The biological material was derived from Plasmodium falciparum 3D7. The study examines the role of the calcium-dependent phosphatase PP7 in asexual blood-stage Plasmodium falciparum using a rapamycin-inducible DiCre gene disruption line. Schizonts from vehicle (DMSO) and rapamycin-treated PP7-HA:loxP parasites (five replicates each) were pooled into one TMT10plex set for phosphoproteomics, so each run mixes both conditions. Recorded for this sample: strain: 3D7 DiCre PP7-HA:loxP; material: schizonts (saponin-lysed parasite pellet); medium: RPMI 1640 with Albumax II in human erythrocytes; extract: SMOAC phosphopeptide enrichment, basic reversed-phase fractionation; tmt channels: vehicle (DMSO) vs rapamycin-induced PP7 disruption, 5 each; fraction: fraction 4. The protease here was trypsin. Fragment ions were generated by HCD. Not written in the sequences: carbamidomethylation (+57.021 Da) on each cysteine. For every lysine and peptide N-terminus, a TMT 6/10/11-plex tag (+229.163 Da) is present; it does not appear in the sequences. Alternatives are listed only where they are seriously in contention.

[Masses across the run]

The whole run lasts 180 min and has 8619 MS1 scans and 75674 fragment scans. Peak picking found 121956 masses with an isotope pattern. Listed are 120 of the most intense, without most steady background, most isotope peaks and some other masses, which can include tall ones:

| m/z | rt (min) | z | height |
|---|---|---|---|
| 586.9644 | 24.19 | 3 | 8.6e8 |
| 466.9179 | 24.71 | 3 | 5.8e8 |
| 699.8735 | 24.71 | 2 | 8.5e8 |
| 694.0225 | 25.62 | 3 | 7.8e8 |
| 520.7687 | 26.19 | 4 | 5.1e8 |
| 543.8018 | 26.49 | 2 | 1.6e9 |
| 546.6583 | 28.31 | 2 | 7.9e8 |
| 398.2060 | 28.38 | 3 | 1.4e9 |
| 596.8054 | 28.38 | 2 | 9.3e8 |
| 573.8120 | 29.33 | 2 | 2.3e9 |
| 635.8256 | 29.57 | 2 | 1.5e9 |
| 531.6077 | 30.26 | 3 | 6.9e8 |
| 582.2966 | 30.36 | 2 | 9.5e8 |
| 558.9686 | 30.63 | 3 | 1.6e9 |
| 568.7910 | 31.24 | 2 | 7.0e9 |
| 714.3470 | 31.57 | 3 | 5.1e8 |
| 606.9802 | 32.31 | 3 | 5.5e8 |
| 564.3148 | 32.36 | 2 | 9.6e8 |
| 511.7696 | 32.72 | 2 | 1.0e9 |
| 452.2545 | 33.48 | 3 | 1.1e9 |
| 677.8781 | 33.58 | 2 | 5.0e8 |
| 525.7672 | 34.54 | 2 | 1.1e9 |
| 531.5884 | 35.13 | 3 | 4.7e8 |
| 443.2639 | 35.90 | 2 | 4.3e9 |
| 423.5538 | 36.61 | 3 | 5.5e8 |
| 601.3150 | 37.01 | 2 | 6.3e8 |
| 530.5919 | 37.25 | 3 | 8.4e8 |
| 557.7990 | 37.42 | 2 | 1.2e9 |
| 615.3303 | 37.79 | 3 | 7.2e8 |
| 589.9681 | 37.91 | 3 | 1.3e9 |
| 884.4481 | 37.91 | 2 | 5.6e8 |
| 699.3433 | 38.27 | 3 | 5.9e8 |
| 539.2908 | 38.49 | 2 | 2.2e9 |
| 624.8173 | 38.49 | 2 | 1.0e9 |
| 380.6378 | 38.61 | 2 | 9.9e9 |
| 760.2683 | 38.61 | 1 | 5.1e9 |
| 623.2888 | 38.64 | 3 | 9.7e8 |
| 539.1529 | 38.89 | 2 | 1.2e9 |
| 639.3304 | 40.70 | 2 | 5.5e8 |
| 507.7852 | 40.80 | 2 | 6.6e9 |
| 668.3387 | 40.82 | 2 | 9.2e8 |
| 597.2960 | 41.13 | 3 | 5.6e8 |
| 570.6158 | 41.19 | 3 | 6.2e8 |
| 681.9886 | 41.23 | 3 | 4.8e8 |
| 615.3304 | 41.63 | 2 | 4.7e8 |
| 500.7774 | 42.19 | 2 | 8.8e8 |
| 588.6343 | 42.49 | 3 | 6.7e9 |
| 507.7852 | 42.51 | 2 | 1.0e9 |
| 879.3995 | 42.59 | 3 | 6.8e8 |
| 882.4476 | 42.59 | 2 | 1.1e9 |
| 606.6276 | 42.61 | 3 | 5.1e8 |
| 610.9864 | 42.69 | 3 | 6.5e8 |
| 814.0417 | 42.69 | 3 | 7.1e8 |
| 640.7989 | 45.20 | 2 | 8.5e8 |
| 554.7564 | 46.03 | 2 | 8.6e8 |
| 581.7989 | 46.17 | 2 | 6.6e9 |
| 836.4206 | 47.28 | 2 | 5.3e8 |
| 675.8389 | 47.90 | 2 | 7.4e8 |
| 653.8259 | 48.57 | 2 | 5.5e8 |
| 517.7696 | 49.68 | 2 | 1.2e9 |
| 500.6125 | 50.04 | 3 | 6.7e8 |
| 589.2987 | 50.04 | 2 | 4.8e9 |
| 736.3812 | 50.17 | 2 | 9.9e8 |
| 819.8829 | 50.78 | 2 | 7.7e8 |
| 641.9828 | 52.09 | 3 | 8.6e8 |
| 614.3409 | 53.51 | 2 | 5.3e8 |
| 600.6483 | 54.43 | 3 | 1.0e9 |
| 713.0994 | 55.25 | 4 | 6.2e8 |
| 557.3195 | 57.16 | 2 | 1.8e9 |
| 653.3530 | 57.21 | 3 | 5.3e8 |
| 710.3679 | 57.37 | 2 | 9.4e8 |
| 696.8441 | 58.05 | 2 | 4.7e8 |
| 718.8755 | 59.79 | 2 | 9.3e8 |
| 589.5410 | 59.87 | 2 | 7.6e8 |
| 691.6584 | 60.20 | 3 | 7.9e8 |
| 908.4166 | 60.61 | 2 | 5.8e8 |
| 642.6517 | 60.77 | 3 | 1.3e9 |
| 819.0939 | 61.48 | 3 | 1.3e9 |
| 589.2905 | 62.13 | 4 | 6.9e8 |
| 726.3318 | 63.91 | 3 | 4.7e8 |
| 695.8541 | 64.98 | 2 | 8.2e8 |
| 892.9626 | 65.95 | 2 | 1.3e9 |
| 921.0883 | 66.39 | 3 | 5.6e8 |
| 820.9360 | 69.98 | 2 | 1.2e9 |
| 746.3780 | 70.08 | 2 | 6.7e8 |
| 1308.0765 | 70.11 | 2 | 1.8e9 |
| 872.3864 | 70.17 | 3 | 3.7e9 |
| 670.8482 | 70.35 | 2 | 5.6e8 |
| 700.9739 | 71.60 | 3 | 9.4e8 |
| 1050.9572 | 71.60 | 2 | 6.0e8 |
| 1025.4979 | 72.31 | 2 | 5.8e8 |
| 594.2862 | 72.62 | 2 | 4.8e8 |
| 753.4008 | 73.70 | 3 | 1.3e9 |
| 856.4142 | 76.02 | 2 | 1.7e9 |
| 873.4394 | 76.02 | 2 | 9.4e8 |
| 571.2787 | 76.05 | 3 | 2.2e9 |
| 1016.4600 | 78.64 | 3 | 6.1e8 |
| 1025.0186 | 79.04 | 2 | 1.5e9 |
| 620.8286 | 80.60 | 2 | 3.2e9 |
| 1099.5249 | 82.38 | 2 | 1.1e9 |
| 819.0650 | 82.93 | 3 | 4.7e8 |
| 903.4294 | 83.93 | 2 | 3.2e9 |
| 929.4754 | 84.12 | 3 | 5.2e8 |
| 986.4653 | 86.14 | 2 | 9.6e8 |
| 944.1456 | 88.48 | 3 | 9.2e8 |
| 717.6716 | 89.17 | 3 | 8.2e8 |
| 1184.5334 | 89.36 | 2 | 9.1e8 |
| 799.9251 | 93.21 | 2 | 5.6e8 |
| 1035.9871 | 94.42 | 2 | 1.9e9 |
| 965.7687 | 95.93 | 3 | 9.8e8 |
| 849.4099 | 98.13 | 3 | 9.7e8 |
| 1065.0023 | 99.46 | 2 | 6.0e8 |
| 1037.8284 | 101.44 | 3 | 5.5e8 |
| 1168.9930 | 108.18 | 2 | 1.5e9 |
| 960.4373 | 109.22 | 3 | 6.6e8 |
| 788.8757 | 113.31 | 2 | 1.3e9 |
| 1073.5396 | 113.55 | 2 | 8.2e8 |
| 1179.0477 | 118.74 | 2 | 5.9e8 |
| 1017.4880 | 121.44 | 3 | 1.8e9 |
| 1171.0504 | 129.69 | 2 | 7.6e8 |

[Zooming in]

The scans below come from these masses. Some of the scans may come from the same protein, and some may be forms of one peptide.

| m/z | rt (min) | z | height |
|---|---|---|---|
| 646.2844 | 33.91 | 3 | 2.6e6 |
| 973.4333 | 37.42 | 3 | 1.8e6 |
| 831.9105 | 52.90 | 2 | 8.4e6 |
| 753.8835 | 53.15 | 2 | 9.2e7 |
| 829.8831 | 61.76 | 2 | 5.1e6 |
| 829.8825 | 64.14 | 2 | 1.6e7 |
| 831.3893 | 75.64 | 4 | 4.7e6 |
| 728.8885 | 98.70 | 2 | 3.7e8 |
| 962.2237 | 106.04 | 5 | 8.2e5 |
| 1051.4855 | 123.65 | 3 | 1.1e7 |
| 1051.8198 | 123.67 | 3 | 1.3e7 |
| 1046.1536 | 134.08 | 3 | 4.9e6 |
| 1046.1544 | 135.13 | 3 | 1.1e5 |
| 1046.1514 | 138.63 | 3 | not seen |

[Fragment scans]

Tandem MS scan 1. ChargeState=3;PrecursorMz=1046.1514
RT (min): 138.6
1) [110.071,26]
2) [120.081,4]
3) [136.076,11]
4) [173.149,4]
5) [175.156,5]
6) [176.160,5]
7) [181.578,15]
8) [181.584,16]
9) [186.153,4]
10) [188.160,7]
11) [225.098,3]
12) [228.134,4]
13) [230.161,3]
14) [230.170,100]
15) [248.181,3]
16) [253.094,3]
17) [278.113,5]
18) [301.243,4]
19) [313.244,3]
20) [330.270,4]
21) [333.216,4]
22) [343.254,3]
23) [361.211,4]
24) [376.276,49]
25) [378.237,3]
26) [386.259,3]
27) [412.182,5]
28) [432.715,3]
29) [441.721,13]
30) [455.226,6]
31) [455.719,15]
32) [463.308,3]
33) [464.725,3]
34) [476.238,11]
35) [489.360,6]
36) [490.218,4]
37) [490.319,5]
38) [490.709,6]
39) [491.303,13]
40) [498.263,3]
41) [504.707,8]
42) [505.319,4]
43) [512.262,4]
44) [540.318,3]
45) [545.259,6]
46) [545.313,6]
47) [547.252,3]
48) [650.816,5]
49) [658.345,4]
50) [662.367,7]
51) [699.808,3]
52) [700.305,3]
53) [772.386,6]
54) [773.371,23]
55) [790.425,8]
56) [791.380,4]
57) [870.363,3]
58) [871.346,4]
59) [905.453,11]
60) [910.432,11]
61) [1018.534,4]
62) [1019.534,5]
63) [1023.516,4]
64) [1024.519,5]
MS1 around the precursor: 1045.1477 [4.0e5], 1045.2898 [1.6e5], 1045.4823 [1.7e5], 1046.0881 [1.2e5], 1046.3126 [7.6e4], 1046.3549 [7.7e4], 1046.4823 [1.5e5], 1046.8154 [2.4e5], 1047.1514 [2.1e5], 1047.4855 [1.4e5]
Assigned peaks: [(376.276, "y_1 +K"), (491.303, "y_2 +D"), (662.367, "y_4 +GN"), (790.425, "y_5 +Q"), (905.453, "y_6 +D"), (1018.534, "y_7 +I"), (361.211, "b_1 +M"), (870.363, "b_5"), (772.386, "b_5-H3PO4"), (455.226, "b_6-H3PO4²⁺"), (333.216, "a_1"), (110.071, "Imm-H"), (136.076, "Imm-Y"), (230.170, "tag ion"), (1019.534, "y_7+i")]
Best match: MNS[+79.9663]IDHIY[+79.9663]NIDSLNVIDQGNDK [45%]; MNS[+79.9663]IDHIYNIDS[+79.9663]LNVIDQGNDK [40%]
Same sequence; the site is what is uncertain.

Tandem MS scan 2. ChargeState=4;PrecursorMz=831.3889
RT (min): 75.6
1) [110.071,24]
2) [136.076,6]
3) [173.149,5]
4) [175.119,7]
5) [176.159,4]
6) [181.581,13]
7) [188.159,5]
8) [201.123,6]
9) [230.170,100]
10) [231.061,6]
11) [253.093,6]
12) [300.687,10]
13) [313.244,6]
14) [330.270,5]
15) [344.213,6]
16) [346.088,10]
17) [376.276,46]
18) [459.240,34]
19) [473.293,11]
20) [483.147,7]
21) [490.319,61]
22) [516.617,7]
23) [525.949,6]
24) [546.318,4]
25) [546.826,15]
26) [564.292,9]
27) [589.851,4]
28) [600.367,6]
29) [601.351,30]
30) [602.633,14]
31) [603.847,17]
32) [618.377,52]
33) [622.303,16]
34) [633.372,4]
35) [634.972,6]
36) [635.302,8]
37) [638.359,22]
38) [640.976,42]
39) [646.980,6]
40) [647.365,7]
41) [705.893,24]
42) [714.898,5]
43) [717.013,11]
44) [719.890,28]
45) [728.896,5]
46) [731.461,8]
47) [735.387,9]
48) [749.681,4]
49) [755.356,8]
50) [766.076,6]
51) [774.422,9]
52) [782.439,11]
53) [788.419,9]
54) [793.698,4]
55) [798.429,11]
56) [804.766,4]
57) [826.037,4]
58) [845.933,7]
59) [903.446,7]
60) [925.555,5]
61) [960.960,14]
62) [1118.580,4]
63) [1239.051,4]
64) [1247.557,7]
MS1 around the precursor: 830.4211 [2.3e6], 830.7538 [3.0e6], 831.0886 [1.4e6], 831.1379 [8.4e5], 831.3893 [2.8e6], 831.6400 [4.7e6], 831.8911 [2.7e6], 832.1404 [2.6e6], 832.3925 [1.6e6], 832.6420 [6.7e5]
Assigned peaks: [(376.276, "y_1 +K"), (490.319, "y_2 +N"), (618.377, "y_3 +Q"), (731.461, "y_4 +I"), (344.213, "b_1 +N"), (459.240, "b_2 +D"), (622.303, "b_3 +Y"), (735.387, "b_4 +I"), (546.826, "b_5²⁺ +K"), (603.847, "b_6²⁺ +N"), (473.293, "y_2-NH3"), (600.367, "y_3-H2O"), (601.351, "y_3-NH3"), (638.359, "b_7-H3PO4²⁺"), (719.890, "b_8-H3PO4²⁺"), (788.419, "b_9-H3PO4²⁺"), (845.933, "b_10-H3PO4²⁺"), (903.446, "b_11-H3PO4²⁺"), (960.960, "b_12-H3PO4²⁺"), (1247.557, "b_17-H3PO4²⁺"), (231.061, "int. DD"), (253.093, "int. HD"), (346.088, "int. DDD"), (483.147, "int. HDDD"), (110.071, "Imm-H"), (136.076, "Imm-Y"), (230.170, "tag ion")]
Best match: NDYIKNS[+79.9663]YHDDDLDDDDIQNK [99%]

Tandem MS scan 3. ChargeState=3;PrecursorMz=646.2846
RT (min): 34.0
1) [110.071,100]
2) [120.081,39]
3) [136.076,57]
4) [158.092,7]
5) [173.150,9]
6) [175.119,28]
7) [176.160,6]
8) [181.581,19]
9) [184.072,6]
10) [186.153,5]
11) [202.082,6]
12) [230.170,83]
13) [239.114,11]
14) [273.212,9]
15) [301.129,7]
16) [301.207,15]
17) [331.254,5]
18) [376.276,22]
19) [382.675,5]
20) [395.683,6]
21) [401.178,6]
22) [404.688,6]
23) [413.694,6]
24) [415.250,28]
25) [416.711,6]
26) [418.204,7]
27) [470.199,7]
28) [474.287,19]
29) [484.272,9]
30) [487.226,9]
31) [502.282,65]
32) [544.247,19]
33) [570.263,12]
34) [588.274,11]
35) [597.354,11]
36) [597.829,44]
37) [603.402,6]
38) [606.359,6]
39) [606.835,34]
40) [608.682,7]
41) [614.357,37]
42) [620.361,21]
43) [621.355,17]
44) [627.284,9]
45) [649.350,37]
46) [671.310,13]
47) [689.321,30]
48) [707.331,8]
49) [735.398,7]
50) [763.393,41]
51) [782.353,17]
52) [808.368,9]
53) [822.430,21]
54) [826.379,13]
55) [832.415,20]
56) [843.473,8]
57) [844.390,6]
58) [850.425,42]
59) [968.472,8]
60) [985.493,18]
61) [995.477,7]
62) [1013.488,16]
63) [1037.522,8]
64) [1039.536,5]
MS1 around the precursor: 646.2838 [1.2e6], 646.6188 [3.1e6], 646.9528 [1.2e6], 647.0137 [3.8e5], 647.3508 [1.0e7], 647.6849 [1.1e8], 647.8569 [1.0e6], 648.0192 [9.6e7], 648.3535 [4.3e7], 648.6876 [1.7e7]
Assigned peaks: [(175.119, "y_1 +R"), (418.204, "y_3 +NE"), (301.207, "b_1 +A"), (415.250, "b_2 +N"), (502.282, "b_3 +S"), (649.350, "b_4 +F"), (763.393, "b_5 +N"), (850.425, "b_6 +S"), (1013.488, "b_7 +Y"), (158.092, "y_1-NH3"), (401.178, "y_3-NH3"), (487.226, "y_4-H3PO4"), (588.274, "y_5-H3PO4"), (689.321, "y_6-H3PO4"), (826.379, "y_7-H3PO4"), (413.694, "y_7-H3PO4²⁺"), (484.272, "b_3-H2O"), (832.415, "b_6-H2O"), (995.477, "b_7-H2O"), (273.212, "a_1"), (474.287, "a_3"), (621.355, "a_4"), (735.398, "a_5"), (822.430, "a_6"), (985.493, "a_7"), (184.072, "int. NS-H2O"), (202.082, "int. NS"), (239.114, "int. HT"), (301.129, "int. YH"), (110.071, "Imm-H"), (120.081, "Imm-F"), (136.076, "Imm-Y"), (230.170, "tag ion")]
Best match: ANSFNSYHTTS[+79.9663]NER [90%]; ANSFNSYHTT[+79.9663]SNER [5%]
Same sequence; the site is what is uncertain.

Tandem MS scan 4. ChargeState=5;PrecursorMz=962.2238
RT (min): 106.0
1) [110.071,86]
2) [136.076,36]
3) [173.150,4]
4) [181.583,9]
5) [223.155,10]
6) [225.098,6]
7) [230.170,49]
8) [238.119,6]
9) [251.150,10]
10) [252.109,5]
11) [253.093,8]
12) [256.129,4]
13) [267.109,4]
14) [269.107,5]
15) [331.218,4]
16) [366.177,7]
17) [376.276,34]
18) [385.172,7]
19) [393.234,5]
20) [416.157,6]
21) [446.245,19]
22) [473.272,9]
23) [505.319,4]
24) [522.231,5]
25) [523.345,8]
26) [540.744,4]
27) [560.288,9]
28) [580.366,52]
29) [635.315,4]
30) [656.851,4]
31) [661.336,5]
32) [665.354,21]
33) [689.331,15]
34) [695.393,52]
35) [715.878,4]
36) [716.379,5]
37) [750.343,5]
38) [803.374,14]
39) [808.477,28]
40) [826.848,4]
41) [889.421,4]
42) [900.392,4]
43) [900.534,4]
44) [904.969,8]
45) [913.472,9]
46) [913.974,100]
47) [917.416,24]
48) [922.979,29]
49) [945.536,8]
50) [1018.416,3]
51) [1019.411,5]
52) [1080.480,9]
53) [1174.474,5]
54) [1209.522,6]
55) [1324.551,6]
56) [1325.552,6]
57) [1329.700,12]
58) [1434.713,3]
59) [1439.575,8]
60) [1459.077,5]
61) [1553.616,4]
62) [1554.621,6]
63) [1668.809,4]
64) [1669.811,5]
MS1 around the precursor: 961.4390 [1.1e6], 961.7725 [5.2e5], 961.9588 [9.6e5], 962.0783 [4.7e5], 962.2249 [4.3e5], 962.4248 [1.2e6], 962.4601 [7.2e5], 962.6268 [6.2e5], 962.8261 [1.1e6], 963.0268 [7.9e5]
Assigned peaks: [(376.276, "y_1 +K"), (523.345, "y_2 +F"), (580.366, "y_3 +G"), (695.393, "y_4 +D"), (808.477, "y_5 +L"), (945.536, "y_6 +H"), (473.272, "y_6²⁺"), (1329.700, "y_10"), (665.354, "y_10²⁺"), (715.878, "y_11²⁺ +T"), (331.218, "b_1 +T"), (446.245, "b_2 +D"), (560.288, "b_3 +N"), (689.331, "b_4 +E"), (803.374, "b_5 +N"), (917.416, "b_6 +N"), (1080.480, "b_7 +Y"), (1209.522, "b_8 +E"), (1324.551, "b_9 +D"), (1439.575, "b_10 +D"), (1553.616, "b_11 +N"), (900.392, "b_6-NH3"), (661.336, "a_4"), (889.421, "a_6"), (223.155, "int. HL-CO"), (225.098, "int. DH-CO"), (238.119, "int. TPG-H2O"), (251.150, "int. HL"), (252.109, "int. HN"), (253.093, "int. DH"), (256.129, "int. TPG"), (267.109, "int. EH"), (269.107, "int. MH"), (366.177, "int. DHL"), (385.172, "int. PGTE"), (416.157, "int. YDH"), (522.231, "int. PGTEH"), (635.315, "int. PGTEHL"), (110.071, "Imm-H"), (136.076, "Imm-Y"), (230.170, "tag ion"), (716.379, "y_11²⁺+i"), (1325.552, "b_9+i"), (1554.621, "b_11+i")]
Best match: TDNENNYEDDNVMHNQS[+79.9663]DYQYDHLLTPGTEHLDGFK [40%]; TDNENNYEDDNVMHNQSDY[+79.9663]QYDHLLTPGTEHLDGFK [25%]; TDNENNYEDDNVMHNQSDYQY[+79.9663]DHLLTPGTEHLDGFK [20%]; TDNENNYEDDNVMHNQSDYQYDHLLT[+79.9663]PGTEHLDGFK [10%]
Same sequence; the site is what is uncertain.

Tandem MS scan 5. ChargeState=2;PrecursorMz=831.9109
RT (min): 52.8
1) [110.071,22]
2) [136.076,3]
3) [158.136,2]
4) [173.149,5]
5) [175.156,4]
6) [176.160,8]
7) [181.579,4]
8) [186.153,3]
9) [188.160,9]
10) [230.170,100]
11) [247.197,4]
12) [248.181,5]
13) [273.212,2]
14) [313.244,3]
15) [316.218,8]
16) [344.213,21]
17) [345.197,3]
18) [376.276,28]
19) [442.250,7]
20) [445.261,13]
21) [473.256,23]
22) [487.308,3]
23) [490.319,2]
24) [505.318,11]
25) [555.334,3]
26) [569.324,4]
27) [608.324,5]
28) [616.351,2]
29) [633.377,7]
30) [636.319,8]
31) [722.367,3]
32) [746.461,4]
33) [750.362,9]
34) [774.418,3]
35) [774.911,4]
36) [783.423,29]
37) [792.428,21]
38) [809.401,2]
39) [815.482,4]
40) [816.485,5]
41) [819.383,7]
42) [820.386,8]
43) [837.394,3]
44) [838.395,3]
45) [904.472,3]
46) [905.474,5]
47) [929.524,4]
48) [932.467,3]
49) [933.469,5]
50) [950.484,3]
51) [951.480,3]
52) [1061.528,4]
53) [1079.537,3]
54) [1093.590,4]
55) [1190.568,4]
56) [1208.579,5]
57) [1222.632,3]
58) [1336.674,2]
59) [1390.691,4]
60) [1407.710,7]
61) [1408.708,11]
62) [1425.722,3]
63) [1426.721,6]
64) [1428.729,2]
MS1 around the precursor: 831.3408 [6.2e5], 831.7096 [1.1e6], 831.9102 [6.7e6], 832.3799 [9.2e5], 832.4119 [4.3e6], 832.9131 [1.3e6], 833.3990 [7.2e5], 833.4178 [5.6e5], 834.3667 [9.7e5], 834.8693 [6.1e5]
Assigned peaks: [(376.276, "y_1 +K"), (505.318, "y_2 +E"), (633.377, "y_3 +Q"), (746.461, "y_4 +L"), (1190.568, "y_7 +YNS[+79.9663]"), (344.213, "b_1 +N"), (473.256, "b_2 +E"), (636.319, "b_3 +Y"), (750.362, "b_4 +N"), (487.308, "y_2-H2O"), (616.351, "y_3-NH3"), (815.482, "y_5-H3PO4"), (929.524, "y_6-H3PO4"), (819.383, "b_5-H3PO4"), (932.467, "b_6-H3PO4"), (316.218, "a_1"), (445.261, "a_2"), (608.324, "a_3"), (722.367, "a_4"), (136.076, "Imm-Y"), (230.170, "tag ion")]
Best match: NEYNS[+79.9663]LQEK [99%]

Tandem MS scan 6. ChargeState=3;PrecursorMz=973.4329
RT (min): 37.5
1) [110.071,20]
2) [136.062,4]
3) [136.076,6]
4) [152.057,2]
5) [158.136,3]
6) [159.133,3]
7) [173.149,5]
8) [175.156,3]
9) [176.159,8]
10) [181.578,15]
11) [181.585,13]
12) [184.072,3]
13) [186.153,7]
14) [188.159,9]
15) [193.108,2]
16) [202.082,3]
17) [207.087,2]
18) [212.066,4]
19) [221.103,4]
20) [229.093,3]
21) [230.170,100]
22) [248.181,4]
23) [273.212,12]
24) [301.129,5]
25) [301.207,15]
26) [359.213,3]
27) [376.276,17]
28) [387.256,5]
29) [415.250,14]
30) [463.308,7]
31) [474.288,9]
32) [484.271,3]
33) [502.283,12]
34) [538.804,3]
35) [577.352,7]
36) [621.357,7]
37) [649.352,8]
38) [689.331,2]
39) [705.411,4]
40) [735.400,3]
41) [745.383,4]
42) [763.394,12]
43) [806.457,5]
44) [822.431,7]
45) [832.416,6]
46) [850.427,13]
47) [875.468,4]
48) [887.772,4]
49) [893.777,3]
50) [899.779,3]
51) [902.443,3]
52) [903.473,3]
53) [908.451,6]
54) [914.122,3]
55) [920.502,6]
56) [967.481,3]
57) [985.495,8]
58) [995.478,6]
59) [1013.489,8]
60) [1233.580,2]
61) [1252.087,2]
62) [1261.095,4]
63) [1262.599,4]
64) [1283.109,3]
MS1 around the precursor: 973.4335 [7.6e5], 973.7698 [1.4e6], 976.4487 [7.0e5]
Compared with scan 3, the neutral mass is about 981.44 Da heavier. Shared peaks include scan 3's b_1, b_2, b_3, b_4, b_5, b_6 and b_7.
Assigned peaks: [(376.276, "y_1 +K"), (463.308, "y_2 +S"), (577.352, "y_3 +N"), (705.411, "y_4 +Q"), (806.457, "y_5 +T"), (920.502, "y_6 +N"), (538.804, "y_7²⁺ +R"), (301.207, "b_1 +A"), (415.250, "b_2 +N"), (502.283, "b_3 +S"), (649.352, "b_4 +F"), (763.394, "b_5 +N"), (850.427, "b_6 +S"), (1013.489, "b_7 +Y"), (903.473, "y_6-NH3"), (484.271, "b_3-H2O"), (745.383, "b_5-H2O"), (832.416, "b_6-H2O"), (995.478, "b_7-H2O"), (1233.580, "b_9-H3PO4"), (273.212, "a_1"), (387.256, "a_2"), (474.288, "a_3"), (621.357, "a_4"), (735.400, "a_5"), (822.431, "a_6"), (985.495, "a_7"), (184.072, "int. NS-H2O"), (202.082, "int. NS"), (301.129, "int. YH"), (110.071, "Imm-H"), (136.076, "Imm-Y"), (230.170, "tag ion")]
Best match: ANSFNSYHT[+79.9663]TS[+79.9663]NERNTQNSK [65%]; ANSFNSYHT[+79.9663]T[+79.9663]SNERNTQNSK [25%]
Same sequence; the site is what is uncertain.

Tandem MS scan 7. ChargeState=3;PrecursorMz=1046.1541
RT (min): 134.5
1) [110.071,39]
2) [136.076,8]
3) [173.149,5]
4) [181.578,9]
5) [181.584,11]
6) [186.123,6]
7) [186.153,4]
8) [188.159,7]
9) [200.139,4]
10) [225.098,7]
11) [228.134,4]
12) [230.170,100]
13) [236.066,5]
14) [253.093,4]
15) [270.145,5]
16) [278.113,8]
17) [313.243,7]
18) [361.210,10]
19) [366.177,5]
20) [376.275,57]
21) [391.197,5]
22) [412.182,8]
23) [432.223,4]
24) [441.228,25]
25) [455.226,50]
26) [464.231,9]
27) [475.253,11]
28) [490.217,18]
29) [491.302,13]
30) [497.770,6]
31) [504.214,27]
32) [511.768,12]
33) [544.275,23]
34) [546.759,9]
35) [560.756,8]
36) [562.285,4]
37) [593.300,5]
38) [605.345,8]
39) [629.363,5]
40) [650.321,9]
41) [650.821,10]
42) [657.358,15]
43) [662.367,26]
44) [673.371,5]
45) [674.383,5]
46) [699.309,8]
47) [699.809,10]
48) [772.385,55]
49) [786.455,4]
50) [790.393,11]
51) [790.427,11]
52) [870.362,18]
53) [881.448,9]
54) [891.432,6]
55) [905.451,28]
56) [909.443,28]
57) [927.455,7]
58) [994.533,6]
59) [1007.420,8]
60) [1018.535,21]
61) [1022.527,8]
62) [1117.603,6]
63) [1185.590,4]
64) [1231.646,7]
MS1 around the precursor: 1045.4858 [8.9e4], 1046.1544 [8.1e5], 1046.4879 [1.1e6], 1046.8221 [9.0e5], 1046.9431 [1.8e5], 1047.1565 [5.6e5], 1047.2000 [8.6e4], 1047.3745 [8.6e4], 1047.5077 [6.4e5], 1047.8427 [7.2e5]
Assigned peaks: [(376.275, "y_1 +K"), (491.302, "y_2 +D"), (605.345, "y_3 +N"), (662.367, "y_4 +G"), (790.427, "y_5 +Q"), (905.451, "y_6 +D"), (1018.535, "y_7 +I"), (1117.603, "y_8 +V"), (1231.646, "y_9 +N"), (361.210, "b_1 +M"), (475.253, "b_2 +N"), (870.362, "b_5 +S[+79.9663]ID"), (1007.420, "b_6 +H"), (504.214, "b_6²⁺"), (560.756, "b_7²⁺ +I"), (699.309, "b_9²⁺ +YN"), (544.275, "b_3-H3PO4"), (657.358, "b_4-H3PO4"), (772.385, "b_5-H3PO4"), (909.443, "b_6-H3PO4"), (455.226, "b_6-H3PO4²⁺"), (1022.527, "b_7-H3PO4"), (511.768, "b_7-H3PO4²⁺"), (1185.590, "b_8-H3PO4"), (593.300, "b_8-H3PO4²⁺"), (650.321, "b_9-H3PO4²⁺"), (200.139, "int. NI-CO"), (225.098, "int. DH-CO"), (228.134, "int. NI"), (253.093, "int. DH"), (278.113, "int. YN"), (366.177, "int. IDH"), (391.197, "int. IYN"), (110.071, "Imm-H"), (136.076, "Imm-Y"), (230.170, "tag ion"), (650.821, "b_9-H3PO4²⁺+i"), (699.809, "b_9²⁺+i")]
Best match: MNS[+79.9663]IDHIYNIDS[+79.9663]LNVIDQGNDK [99%]

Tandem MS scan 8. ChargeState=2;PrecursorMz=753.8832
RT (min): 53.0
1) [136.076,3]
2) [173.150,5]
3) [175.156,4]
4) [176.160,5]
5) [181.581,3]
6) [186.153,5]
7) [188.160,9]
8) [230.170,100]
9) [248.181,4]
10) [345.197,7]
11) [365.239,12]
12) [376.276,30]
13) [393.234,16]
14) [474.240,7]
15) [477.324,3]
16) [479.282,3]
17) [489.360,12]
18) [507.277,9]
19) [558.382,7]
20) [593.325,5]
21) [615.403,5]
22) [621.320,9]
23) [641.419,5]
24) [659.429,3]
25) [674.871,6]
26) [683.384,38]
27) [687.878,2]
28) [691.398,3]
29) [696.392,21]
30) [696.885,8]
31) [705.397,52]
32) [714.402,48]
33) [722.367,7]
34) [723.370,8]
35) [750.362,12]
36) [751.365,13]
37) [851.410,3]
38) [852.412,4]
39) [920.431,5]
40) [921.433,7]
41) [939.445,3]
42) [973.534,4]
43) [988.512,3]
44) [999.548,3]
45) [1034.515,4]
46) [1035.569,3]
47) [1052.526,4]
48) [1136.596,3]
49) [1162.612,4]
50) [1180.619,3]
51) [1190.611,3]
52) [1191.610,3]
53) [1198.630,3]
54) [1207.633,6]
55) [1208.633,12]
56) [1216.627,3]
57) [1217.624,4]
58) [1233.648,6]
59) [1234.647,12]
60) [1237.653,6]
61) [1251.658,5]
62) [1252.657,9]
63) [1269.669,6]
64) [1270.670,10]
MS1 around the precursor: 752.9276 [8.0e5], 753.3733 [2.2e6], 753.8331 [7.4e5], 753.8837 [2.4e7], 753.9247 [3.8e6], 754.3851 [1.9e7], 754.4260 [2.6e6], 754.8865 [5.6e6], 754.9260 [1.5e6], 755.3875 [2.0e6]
Assigned peaks: [(376.276, "y_1 +K"), (489.360, "y_2 +L"), (393.234, "b_1 +Y"), (507.277, "b_2 +N"), (621.320, "b_3 +N"), (750.362, "b_4 +E"), (851.410, "b_5 +T"), (558.382, "y_3-H3PO4"), (659.429, "y_4-H3PO4"), (920.431, "b_6-H3PO4"), (365.239, "a_1"), (479.282, "a_2"), (593.325, "a_3"), (722.367, "a_4"), (136.076, "Imm-Y"), (230.170, "tag ion")]
Best match: YNNETS[+79.9663]LK [98%]

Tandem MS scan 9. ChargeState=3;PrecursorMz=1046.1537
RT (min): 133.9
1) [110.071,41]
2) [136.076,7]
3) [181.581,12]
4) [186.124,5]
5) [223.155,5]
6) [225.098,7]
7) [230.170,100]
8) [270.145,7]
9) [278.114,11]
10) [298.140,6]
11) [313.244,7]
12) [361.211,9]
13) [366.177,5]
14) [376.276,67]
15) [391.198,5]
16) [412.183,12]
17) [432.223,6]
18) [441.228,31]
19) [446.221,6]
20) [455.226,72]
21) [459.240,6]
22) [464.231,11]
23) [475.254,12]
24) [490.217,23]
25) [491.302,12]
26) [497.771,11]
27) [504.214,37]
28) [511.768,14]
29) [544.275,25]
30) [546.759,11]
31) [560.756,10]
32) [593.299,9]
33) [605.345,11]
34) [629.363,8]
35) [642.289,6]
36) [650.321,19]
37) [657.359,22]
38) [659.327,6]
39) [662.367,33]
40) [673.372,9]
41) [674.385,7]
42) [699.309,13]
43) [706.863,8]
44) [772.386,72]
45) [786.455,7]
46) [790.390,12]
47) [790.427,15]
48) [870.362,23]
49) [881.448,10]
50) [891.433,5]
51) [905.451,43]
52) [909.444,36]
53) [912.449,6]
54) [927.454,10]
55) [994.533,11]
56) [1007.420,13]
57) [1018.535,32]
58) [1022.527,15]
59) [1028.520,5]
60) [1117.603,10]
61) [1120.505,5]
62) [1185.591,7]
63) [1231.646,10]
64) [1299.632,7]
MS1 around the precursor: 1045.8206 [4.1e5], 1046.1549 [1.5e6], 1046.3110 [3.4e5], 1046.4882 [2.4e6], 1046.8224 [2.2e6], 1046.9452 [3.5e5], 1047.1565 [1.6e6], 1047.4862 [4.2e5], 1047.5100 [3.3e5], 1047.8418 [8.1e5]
The same precursor as scan 7. Shared peaks include scan 7's y_2, y_3, y_4, y_5, y_6, y_7, y_8 and y_9.
Assigned peaks: [(376.276, "y_1 +K"), (491.302, "y_2 +D"), (605.345, "y_3 +N"), (662.367, "y_4 +G"), (790.427, "y_5 +Q"), (905.451, "y_6 +D"), (1018.535, "y_7 +I"), (1117.603, "y_8 +V"), (1231.646, "y_9 +N"), (927.454, "y_14²⁺"), (361.211, "b_1 +M"), (475.254, "b_2 +N"), (870.362, "b_5 +S[+79.9663]ID"), (1007.420, "b_6 +H"), (504.214, "b_6²⁺"), (1120.505, "b_7 +I"), (560.756, "b_7²⁺"), (642.289, "b_8²⁺ +Y"), (699.309, "b_9²⁺ +N"), (544.275, "b_3-H3PO4"), (657.359, "b_4-H3PO4"), (772.386, "b_5-H3PO4"), (909.444, "b_6-H3PO4"), (455.226, "b_6-H3PO4²⁺"), (1022.527, "b_7-H3PO4"), (511.768, "b_7-H3PO4²⁺"), (1185.591, "b_8-H3PO4"), (593.299, "b_8-H3PO4²⁺"), (1299.632, "b_9-H3PO4"), (650.321, "b_9-H3PO4²⁺"), (706.863, "b_10-H3PO4²⁺"), (278.114, "int. YN"), (366.177, "int. IDH"), (391.198, "int. IYN"), (110.071, "Imm-H"), (136.076, "Imm-Y"), (230.170, "tag ion")]
Best match: MNS[+79.9663]IDHIYNIDS[+79.9663]LNVIDQGNDK [99%]

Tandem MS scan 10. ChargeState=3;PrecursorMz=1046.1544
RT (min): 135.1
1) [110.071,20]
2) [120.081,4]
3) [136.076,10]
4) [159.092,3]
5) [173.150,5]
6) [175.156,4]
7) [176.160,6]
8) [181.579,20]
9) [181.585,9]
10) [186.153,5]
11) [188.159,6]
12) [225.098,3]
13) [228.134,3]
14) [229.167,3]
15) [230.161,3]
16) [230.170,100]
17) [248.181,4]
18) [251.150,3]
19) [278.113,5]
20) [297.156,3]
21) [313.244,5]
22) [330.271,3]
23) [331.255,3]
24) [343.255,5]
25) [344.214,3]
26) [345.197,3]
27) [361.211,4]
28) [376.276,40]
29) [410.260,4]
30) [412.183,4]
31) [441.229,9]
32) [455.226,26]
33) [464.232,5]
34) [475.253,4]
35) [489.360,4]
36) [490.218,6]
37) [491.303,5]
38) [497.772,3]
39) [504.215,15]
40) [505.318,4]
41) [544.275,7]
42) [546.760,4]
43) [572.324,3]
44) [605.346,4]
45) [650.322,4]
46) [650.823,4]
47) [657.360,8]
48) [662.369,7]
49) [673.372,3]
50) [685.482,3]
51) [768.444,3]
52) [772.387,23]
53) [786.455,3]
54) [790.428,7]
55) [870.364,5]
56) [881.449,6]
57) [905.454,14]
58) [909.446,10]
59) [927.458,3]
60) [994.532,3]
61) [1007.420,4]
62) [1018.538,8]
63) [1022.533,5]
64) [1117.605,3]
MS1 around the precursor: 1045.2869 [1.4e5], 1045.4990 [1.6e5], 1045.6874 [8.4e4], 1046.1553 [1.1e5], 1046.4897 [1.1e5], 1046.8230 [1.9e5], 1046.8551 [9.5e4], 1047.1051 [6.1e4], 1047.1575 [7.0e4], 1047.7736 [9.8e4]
Same precursor as scan 7. Recurring here: that scan's y_1, y_2, y_3, y_4, y_5, y_6, y_7 and y_8.
Assigned peaks: [(376.276, "y_1 +K"), (491.303, "y_2 +D"), (605.346, "y_3 +N"), (662.369, "y_4 +G"), (790.428, "y_5 +Q"), (905.454, "y_6 +D"), (1018.538, "y_7 +I"), (1117.605, "y_8 +V"), (361.211, "b_1 +M"), (475.253, "b_2 +N"), (870.364, "b_5 +S[+79.9663]ID"), (1007.420, "b_6 +H"), (504.215, "b_6²⁺"), (544.275, "b_3-H3PO4"), (657.360, "b_4-H3PO4"), (772.387, "b_5-H3PO4"), (909.446, "b_6-H3PO4"), (455.226, "b_6-H3PO4²⁺"), (1022.533, "b_7-H3PO4"), (650.322, "b_9-H3PO4²⁺"), (228.134, "int. NI"), (251.150, "int. HI"), (278.113, "int. YN"), (110.071, "Imm-H"), (136.076, "Imm-Y"), (230.170, "tag ion"), (650.823, "b_9-H3PO4²⁺+i")]
Best match: MNS[+79.9663]IDHIYNIDS[+79.9663]LNVIDQGNDK [95%]

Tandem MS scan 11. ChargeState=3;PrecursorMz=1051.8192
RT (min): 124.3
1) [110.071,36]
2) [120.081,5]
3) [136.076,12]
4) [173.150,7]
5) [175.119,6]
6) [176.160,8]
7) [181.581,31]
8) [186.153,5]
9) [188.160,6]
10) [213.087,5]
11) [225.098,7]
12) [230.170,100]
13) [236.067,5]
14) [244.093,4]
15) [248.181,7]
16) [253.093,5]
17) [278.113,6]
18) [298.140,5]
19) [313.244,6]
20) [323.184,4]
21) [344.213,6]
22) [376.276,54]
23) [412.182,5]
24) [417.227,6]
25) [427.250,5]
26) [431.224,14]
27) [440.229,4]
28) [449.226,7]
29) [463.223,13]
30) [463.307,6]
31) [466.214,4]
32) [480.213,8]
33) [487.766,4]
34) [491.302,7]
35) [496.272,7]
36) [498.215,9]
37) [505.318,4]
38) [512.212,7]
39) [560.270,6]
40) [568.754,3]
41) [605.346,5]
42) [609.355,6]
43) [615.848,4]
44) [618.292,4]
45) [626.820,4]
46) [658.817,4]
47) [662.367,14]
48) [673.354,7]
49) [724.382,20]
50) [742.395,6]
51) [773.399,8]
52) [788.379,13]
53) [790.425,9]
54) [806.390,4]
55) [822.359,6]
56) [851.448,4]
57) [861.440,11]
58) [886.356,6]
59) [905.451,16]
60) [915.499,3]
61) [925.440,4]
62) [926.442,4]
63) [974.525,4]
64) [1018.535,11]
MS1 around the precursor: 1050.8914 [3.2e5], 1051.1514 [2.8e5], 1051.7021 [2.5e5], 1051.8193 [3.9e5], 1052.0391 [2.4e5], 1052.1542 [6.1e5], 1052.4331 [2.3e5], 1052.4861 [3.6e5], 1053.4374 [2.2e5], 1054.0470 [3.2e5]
Assigned peaks: [(376.276, "y_1 +K"), (491.302, "y_2 +D"), (605.346, "y_3 +N"), (662.367, "y_4 +G"), (790.425, "y_5 +Q"), (905.451, "y_6 +D"), (1018.535, "y_7 +I"), (886.356, "b_5"), (512.212, "b_6²⁺ +H"), (568.754, "b_7²⁺ +I"), (773.399, "y_5-NH3"), (427.250, "b_2-CH4SO"), (560.270, "b_3-H3PO4"), (673.354, "b_4-H3PO4"), (788.379, "b_5-H3PO4"), (822.359, "b_5-CH4SO"), (925.440, "b_6-H3PO4"), (463.223, "b_6-H3PO4²⁺"), (110.071, "Imm-H"), (136.076, "Imm-Y"), (230.170, "tag ion"), (926.442, "b_6-H3PO4+i")]
Best match: M[+15.9949]NS[+79.9663]IDHIYNIDS[+79.9663]LNVIDQGNDK selected as M+1 [55%]; M[+15.9949]NS[+79.9663]IDHIY[+79.9663]NIDSLNVIDQGNDK selected as M+1 [45%]
Same sequence; the site is what is uncertain.

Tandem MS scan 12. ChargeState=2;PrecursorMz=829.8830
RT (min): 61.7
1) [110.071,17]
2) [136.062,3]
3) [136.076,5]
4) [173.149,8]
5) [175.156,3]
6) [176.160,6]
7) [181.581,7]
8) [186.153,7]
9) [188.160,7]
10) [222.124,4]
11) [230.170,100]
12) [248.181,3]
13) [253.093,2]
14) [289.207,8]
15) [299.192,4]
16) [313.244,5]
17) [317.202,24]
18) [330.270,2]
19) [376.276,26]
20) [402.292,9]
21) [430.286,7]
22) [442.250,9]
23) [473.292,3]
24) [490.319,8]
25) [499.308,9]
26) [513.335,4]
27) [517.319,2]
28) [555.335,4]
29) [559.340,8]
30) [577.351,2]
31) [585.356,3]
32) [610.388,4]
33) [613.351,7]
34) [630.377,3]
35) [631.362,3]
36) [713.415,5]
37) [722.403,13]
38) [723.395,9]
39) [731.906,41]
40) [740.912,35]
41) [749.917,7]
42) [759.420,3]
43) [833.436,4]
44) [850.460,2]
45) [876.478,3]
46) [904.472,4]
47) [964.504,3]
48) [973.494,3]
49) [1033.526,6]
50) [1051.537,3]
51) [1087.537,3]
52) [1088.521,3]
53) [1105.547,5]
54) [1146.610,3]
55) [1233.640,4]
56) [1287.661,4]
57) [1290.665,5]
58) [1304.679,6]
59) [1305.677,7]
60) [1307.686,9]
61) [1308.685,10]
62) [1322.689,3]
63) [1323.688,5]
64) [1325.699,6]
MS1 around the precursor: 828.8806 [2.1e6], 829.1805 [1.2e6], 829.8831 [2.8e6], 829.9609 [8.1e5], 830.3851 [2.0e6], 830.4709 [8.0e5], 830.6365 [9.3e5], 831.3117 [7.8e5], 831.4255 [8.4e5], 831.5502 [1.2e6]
Assigned peaks: [(376.276, "y_1 +K"), (490.319, "y_2 +N"), (317.202, "b_1 +S"), (430.286, "b_2 +I"), (473.292, "y_2-NH3"), (559.340, "y_3-H3PO4"), (722.403, "y_4-H3PO4"), (850.460, "y_5-H3PO4"), (964.504, "y_6-H3PO4"), (499.308, "b_3-H3PO4"), (613.351, "b_4-H3PO4"), (904.472, "b_6-H3PO4"), (289.207, "a_1"), (402.292, "a_2"), (136.076, "Imm-Y"), (230.170, "tag ion")]
Best match: SIS[+79.9663]NQYS[+79.9663]NK [98%]

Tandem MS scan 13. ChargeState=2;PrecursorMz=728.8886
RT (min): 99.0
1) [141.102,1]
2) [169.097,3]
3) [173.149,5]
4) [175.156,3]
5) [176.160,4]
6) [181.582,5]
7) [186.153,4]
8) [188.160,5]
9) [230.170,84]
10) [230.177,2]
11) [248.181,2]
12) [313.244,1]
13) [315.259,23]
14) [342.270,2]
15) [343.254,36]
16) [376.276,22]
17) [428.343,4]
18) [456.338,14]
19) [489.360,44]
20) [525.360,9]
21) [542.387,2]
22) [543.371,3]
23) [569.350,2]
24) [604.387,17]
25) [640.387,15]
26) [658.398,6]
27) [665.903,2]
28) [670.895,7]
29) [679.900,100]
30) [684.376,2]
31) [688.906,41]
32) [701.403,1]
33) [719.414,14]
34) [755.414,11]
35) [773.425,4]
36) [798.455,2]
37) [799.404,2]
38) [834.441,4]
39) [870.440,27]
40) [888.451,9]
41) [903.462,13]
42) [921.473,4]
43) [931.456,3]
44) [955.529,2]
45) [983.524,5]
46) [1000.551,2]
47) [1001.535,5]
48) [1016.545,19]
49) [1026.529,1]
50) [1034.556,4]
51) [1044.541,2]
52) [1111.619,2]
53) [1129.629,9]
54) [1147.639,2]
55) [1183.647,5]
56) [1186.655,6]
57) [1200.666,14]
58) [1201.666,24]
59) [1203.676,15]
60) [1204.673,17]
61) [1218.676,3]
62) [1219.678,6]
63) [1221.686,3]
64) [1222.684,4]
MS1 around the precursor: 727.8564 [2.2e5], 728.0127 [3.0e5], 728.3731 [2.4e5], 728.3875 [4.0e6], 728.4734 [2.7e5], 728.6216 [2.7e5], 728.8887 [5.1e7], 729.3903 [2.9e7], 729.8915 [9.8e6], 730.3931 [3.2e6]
Assigned peaks: [(376.276, "y_1 +K"), (489.360, "y_2 +L"), (604.387, "y_3 +D"), (719.414, "y_4 +D"), (834.441, "y_5 +D"), (343.254, "b_1 +L"), (456.338, "b_2 +L"), (701.403, "y_4-H2O"), (903.462, "y_6-H3PO4"), (1016.545, "y_7-H3PO4"), (525.360, "b_3-H3PO4"), (640.387, "b_4-H3PO4"), (755.414, "b_5-H3PO4"), (870.440, "b_6-H3PO4"), (983.524, "b_7-H3PO4"), (315.259, "a_1"), (428.343, "a_2"), (679.900, "precursor-H3PO4²⁺"), (230.170, "tag ion")]
Best match: LLS[+79.9663]DDDLK [99%]

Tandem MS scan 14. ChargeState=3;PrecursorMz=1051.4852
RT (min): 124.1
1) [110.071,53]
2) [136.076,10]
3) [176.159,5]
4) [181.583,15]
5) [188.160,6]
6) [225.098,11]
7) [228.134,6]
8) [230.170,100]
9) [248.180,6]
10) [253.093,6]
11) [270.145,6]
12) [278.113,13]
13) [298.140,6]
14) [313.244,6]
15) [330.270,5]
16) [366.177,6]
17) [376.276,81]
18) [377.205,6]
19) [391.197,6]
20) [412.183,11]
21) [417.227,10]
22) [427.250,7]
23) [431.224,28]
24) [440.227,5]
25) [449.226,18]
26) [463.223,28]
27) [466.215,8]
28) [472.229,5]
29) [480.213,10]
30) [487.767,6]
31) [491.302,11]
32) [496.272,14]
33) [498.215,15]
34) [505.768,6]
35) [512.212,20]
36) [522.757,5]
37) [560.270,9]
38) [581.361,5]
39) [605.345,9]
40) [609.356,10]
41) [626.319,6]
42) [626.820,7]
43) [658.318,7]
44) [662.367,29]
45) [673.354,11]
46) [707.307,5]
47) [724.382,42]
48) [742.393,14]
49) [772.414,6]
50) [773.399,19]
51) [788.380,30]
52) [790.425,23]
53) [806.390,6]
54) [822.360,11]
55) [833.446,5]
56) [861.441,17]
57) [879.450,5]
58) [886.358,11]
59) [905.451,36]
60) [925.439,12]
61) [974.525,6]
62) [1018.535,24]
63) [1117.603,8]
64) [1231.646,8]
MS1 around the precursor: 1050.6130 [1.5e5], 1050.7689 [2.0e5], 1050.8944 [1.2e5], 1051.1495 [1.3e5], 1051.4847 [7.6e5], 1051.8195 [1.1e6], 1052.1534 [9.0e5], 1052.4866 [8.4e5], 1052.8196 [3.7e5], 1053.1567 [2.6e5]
Against scan 10, this peptide measures about 15.99 Da heavier. Shared peaks include that scan's y_1, y_2, y_3, y_4, y_5, y_6, y_7 and y_8. Moved by the same mass, divided by the ion's charge: scan 10's b_1 to 377.205, b_5 to 886.358, b_6²⁺ to 512.212.
Assigned peaks: [(376.276, "y_1 +K"), (491.302, "y_2 +D"), (605.345, "y_3 +N"), (662.367, "y_4 +G"), (790.425, "y_5 +Q"), (905.451, "y_6 +D"), (1018.535, "y_7 +I"), (1117.603, "y_8 +V"), (1231.646, "y_9 +N"), (377.205, "b_1 +M[+15.9949]"), (886.358, "b_5"), (512.212, "b_6²⁺ +H"), (707.307, "b_9²⁺ +IYN"), (772.414, "y_5-H2O"), (773.399, "y_5-NH3"), (427.250, "b_2-CH4SO"), (560.270, "b_3-H3PO4"), (673.354, "b_4-H3PO4"), (788.380, "b_5-H3PO4"), (822.360, "b_5-CH4SO"), (925.439, "b_6-H3PO4"), (463.223, "b_6-H3PO4²⁺"), (658.318, "b_9-H3PO4²⁺"), (225.098, "int. DH-CO"), (228.134, "int. NI"), (253.093, "int. DH"), (278.113, "int. YN"), (366.177, "int. IDH"), (391.197, "int. IYN"), (110.071, "Imm-H"), (136.076, "Imm-Y"), (230.170, "tag ion")]
Best match: M[+15.9949]NS[+79.9663]IDHIYNIDS[+79.9663]LNVIDQGNDK [95%]

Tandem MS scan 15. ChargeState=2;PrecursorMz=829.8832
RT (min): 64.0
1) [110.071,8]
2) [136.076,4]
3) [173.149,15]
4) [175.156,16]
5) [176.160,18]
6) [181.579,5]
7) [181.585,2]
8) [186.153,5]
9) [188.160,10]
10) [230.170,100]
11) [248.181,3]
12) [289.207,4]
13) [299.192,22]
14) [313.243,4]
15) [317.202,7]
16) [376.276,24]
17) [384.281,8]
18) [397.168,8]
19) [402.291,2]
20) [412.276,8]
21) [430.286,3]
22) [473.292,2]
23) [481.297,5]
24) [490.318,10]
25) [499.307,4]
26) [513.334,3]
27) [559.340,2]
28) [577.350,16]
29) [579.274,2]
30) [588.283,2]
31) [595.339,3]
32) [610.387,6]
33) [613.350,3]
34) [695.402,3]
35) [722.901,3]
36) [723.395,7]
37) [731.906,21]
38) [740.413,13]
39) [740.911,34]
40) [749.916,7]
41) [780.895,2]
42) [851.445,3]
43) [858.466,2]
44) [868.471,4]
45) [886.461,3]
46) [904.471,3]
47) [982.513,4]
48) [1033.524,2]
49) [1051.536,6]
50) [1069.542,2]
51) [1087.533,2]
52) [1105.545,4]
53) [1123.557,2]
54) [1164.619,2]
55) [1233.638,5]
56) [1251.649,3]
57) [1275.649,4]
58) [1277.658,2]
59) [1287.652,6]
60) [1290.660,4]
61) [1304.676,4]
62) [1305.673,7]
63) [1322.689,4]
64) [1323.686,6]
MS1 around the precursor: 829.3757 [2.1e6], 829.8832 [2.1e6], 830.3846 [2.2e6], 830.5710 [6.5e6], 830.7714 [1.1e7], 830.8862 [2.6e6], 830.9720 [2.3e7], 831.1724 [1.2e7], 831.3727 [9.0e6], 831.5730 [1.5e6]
Assigned peaks: [(376.276, "y_1 +K"), (490.318, "y_2 +N"), (577.350, "y_3 +S"), (740.413, "y_4 +Y"), (868.471, "y_5 +Q"), (982.513, "y_6 +N"), (397.168, "b_1 +S[+79.9663]"), (473.292, "y_2-NH3"), (559.340, "y_3-H2O"), (851.445, "y_5-NH3"), (1051.536, "y_7-H3PO4"), (1164.619, "y_8-H3PO4"), (412.276, "b_2-H3PO4"), (579.274, "b_3-H3PO4"), (780.895, "precursor-H3PO4²⁺"), (136.076, "Imm-Y"), (230.170, "tag ion")]
Best match: S[+79.9663]IS[+79.9663]NQYSNK [99%]

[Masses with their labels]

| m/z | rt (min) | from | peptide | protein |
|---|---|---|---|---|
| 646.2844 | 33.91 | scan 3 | ANSFNSYHTTS[+79.9663]NER (site uncertain) | Cation transporting P-ATPase (Q8I461) |
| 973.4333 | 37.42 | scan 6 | ANSFNSYHT[+79.9663]TS[+79.9663]NERNTQNSK (site uncertain) | Cation transporting P-ATPase (Q8I461) |
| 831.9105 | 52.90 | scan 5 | NEYNS[+79.9663]LQEK | Cation transporting P-ATPase (Q8I461) |
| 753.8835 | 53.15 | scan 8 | YNNETS[+79.9663]LK | Cation transporting P-ATPase (Q8I461) |
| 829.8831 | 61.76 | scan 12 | SIS[+79.9663]NQYS[+79.9663]NK | Cation transporting P-ATPase (Q8I461) |
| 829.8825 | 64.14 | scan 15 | S[+79.9663]IS[+79.9663]NQYSNK | Cation transporting P-ATPase (Q8I461) |
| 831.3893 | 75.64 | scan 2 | NDYIKNS[+79.9663]YHDDDLDDDDIQNK | Cation transporting P-ATPase (Q8I461) |
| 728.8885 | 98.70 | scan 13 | LLS[+79.9663]DDDLK | Cation transporting P-ATPase (Q8I461) |
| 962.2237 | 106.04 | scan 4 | TDNENNYEDDNVMHNQS[+79.9663]DYQYDHLLTPGTEHLDGFK (site uncertain) | Cation transporting P-ATPase (Q8I461) |
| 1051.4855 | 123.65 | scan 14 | M[+15.9949]NS[+79.9663]IDHIYNIDS[+79.9663]LNVIDQGNDK | Cation transporting P-ATPase (Q8I461) |
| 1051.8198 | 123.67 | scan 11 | M[+15.9949]NS[+79.9663]IDHIYNIDS[+79.9663]LNVIDQGNDK selected as M+1 (site uncertain) | Cation transporting P-ATPase (Q8I461) |
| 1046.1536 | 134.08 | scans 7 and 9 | MNS[+79.9663]IDHIYNIDS[+79.9663]LNVIDQGNDK | Cation transporting P-ATPase (Q8I461) |
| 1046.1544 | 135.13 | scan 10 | MNS[+79.9663]IDHIYNIDS[+79.9663]LNVIDQGNDK | Cation transporting P-ATPase (Q8I461) |
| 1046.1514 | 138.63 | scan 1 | MNS[+79.9663]IDHIY[+79.9663]NIDSLNVIDQGNDK (site uncertain) | Cation transporting P-ATPase (Q8I461) |

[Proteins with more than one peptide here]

- Scans 1, 2, 3, 4, 5, 6, 7, 8, 9, 10, 11, 12, 13, 14 and 15: 9 peptides of Cation transporting P-ATPase (PF3D7_0504000, Q8I461). These scans cover residues 241-261, 286-294, 327-348, 695-714, 1014-1021, 1140-1147, 1164-1172 and 1801-1836 of its 2393 residues.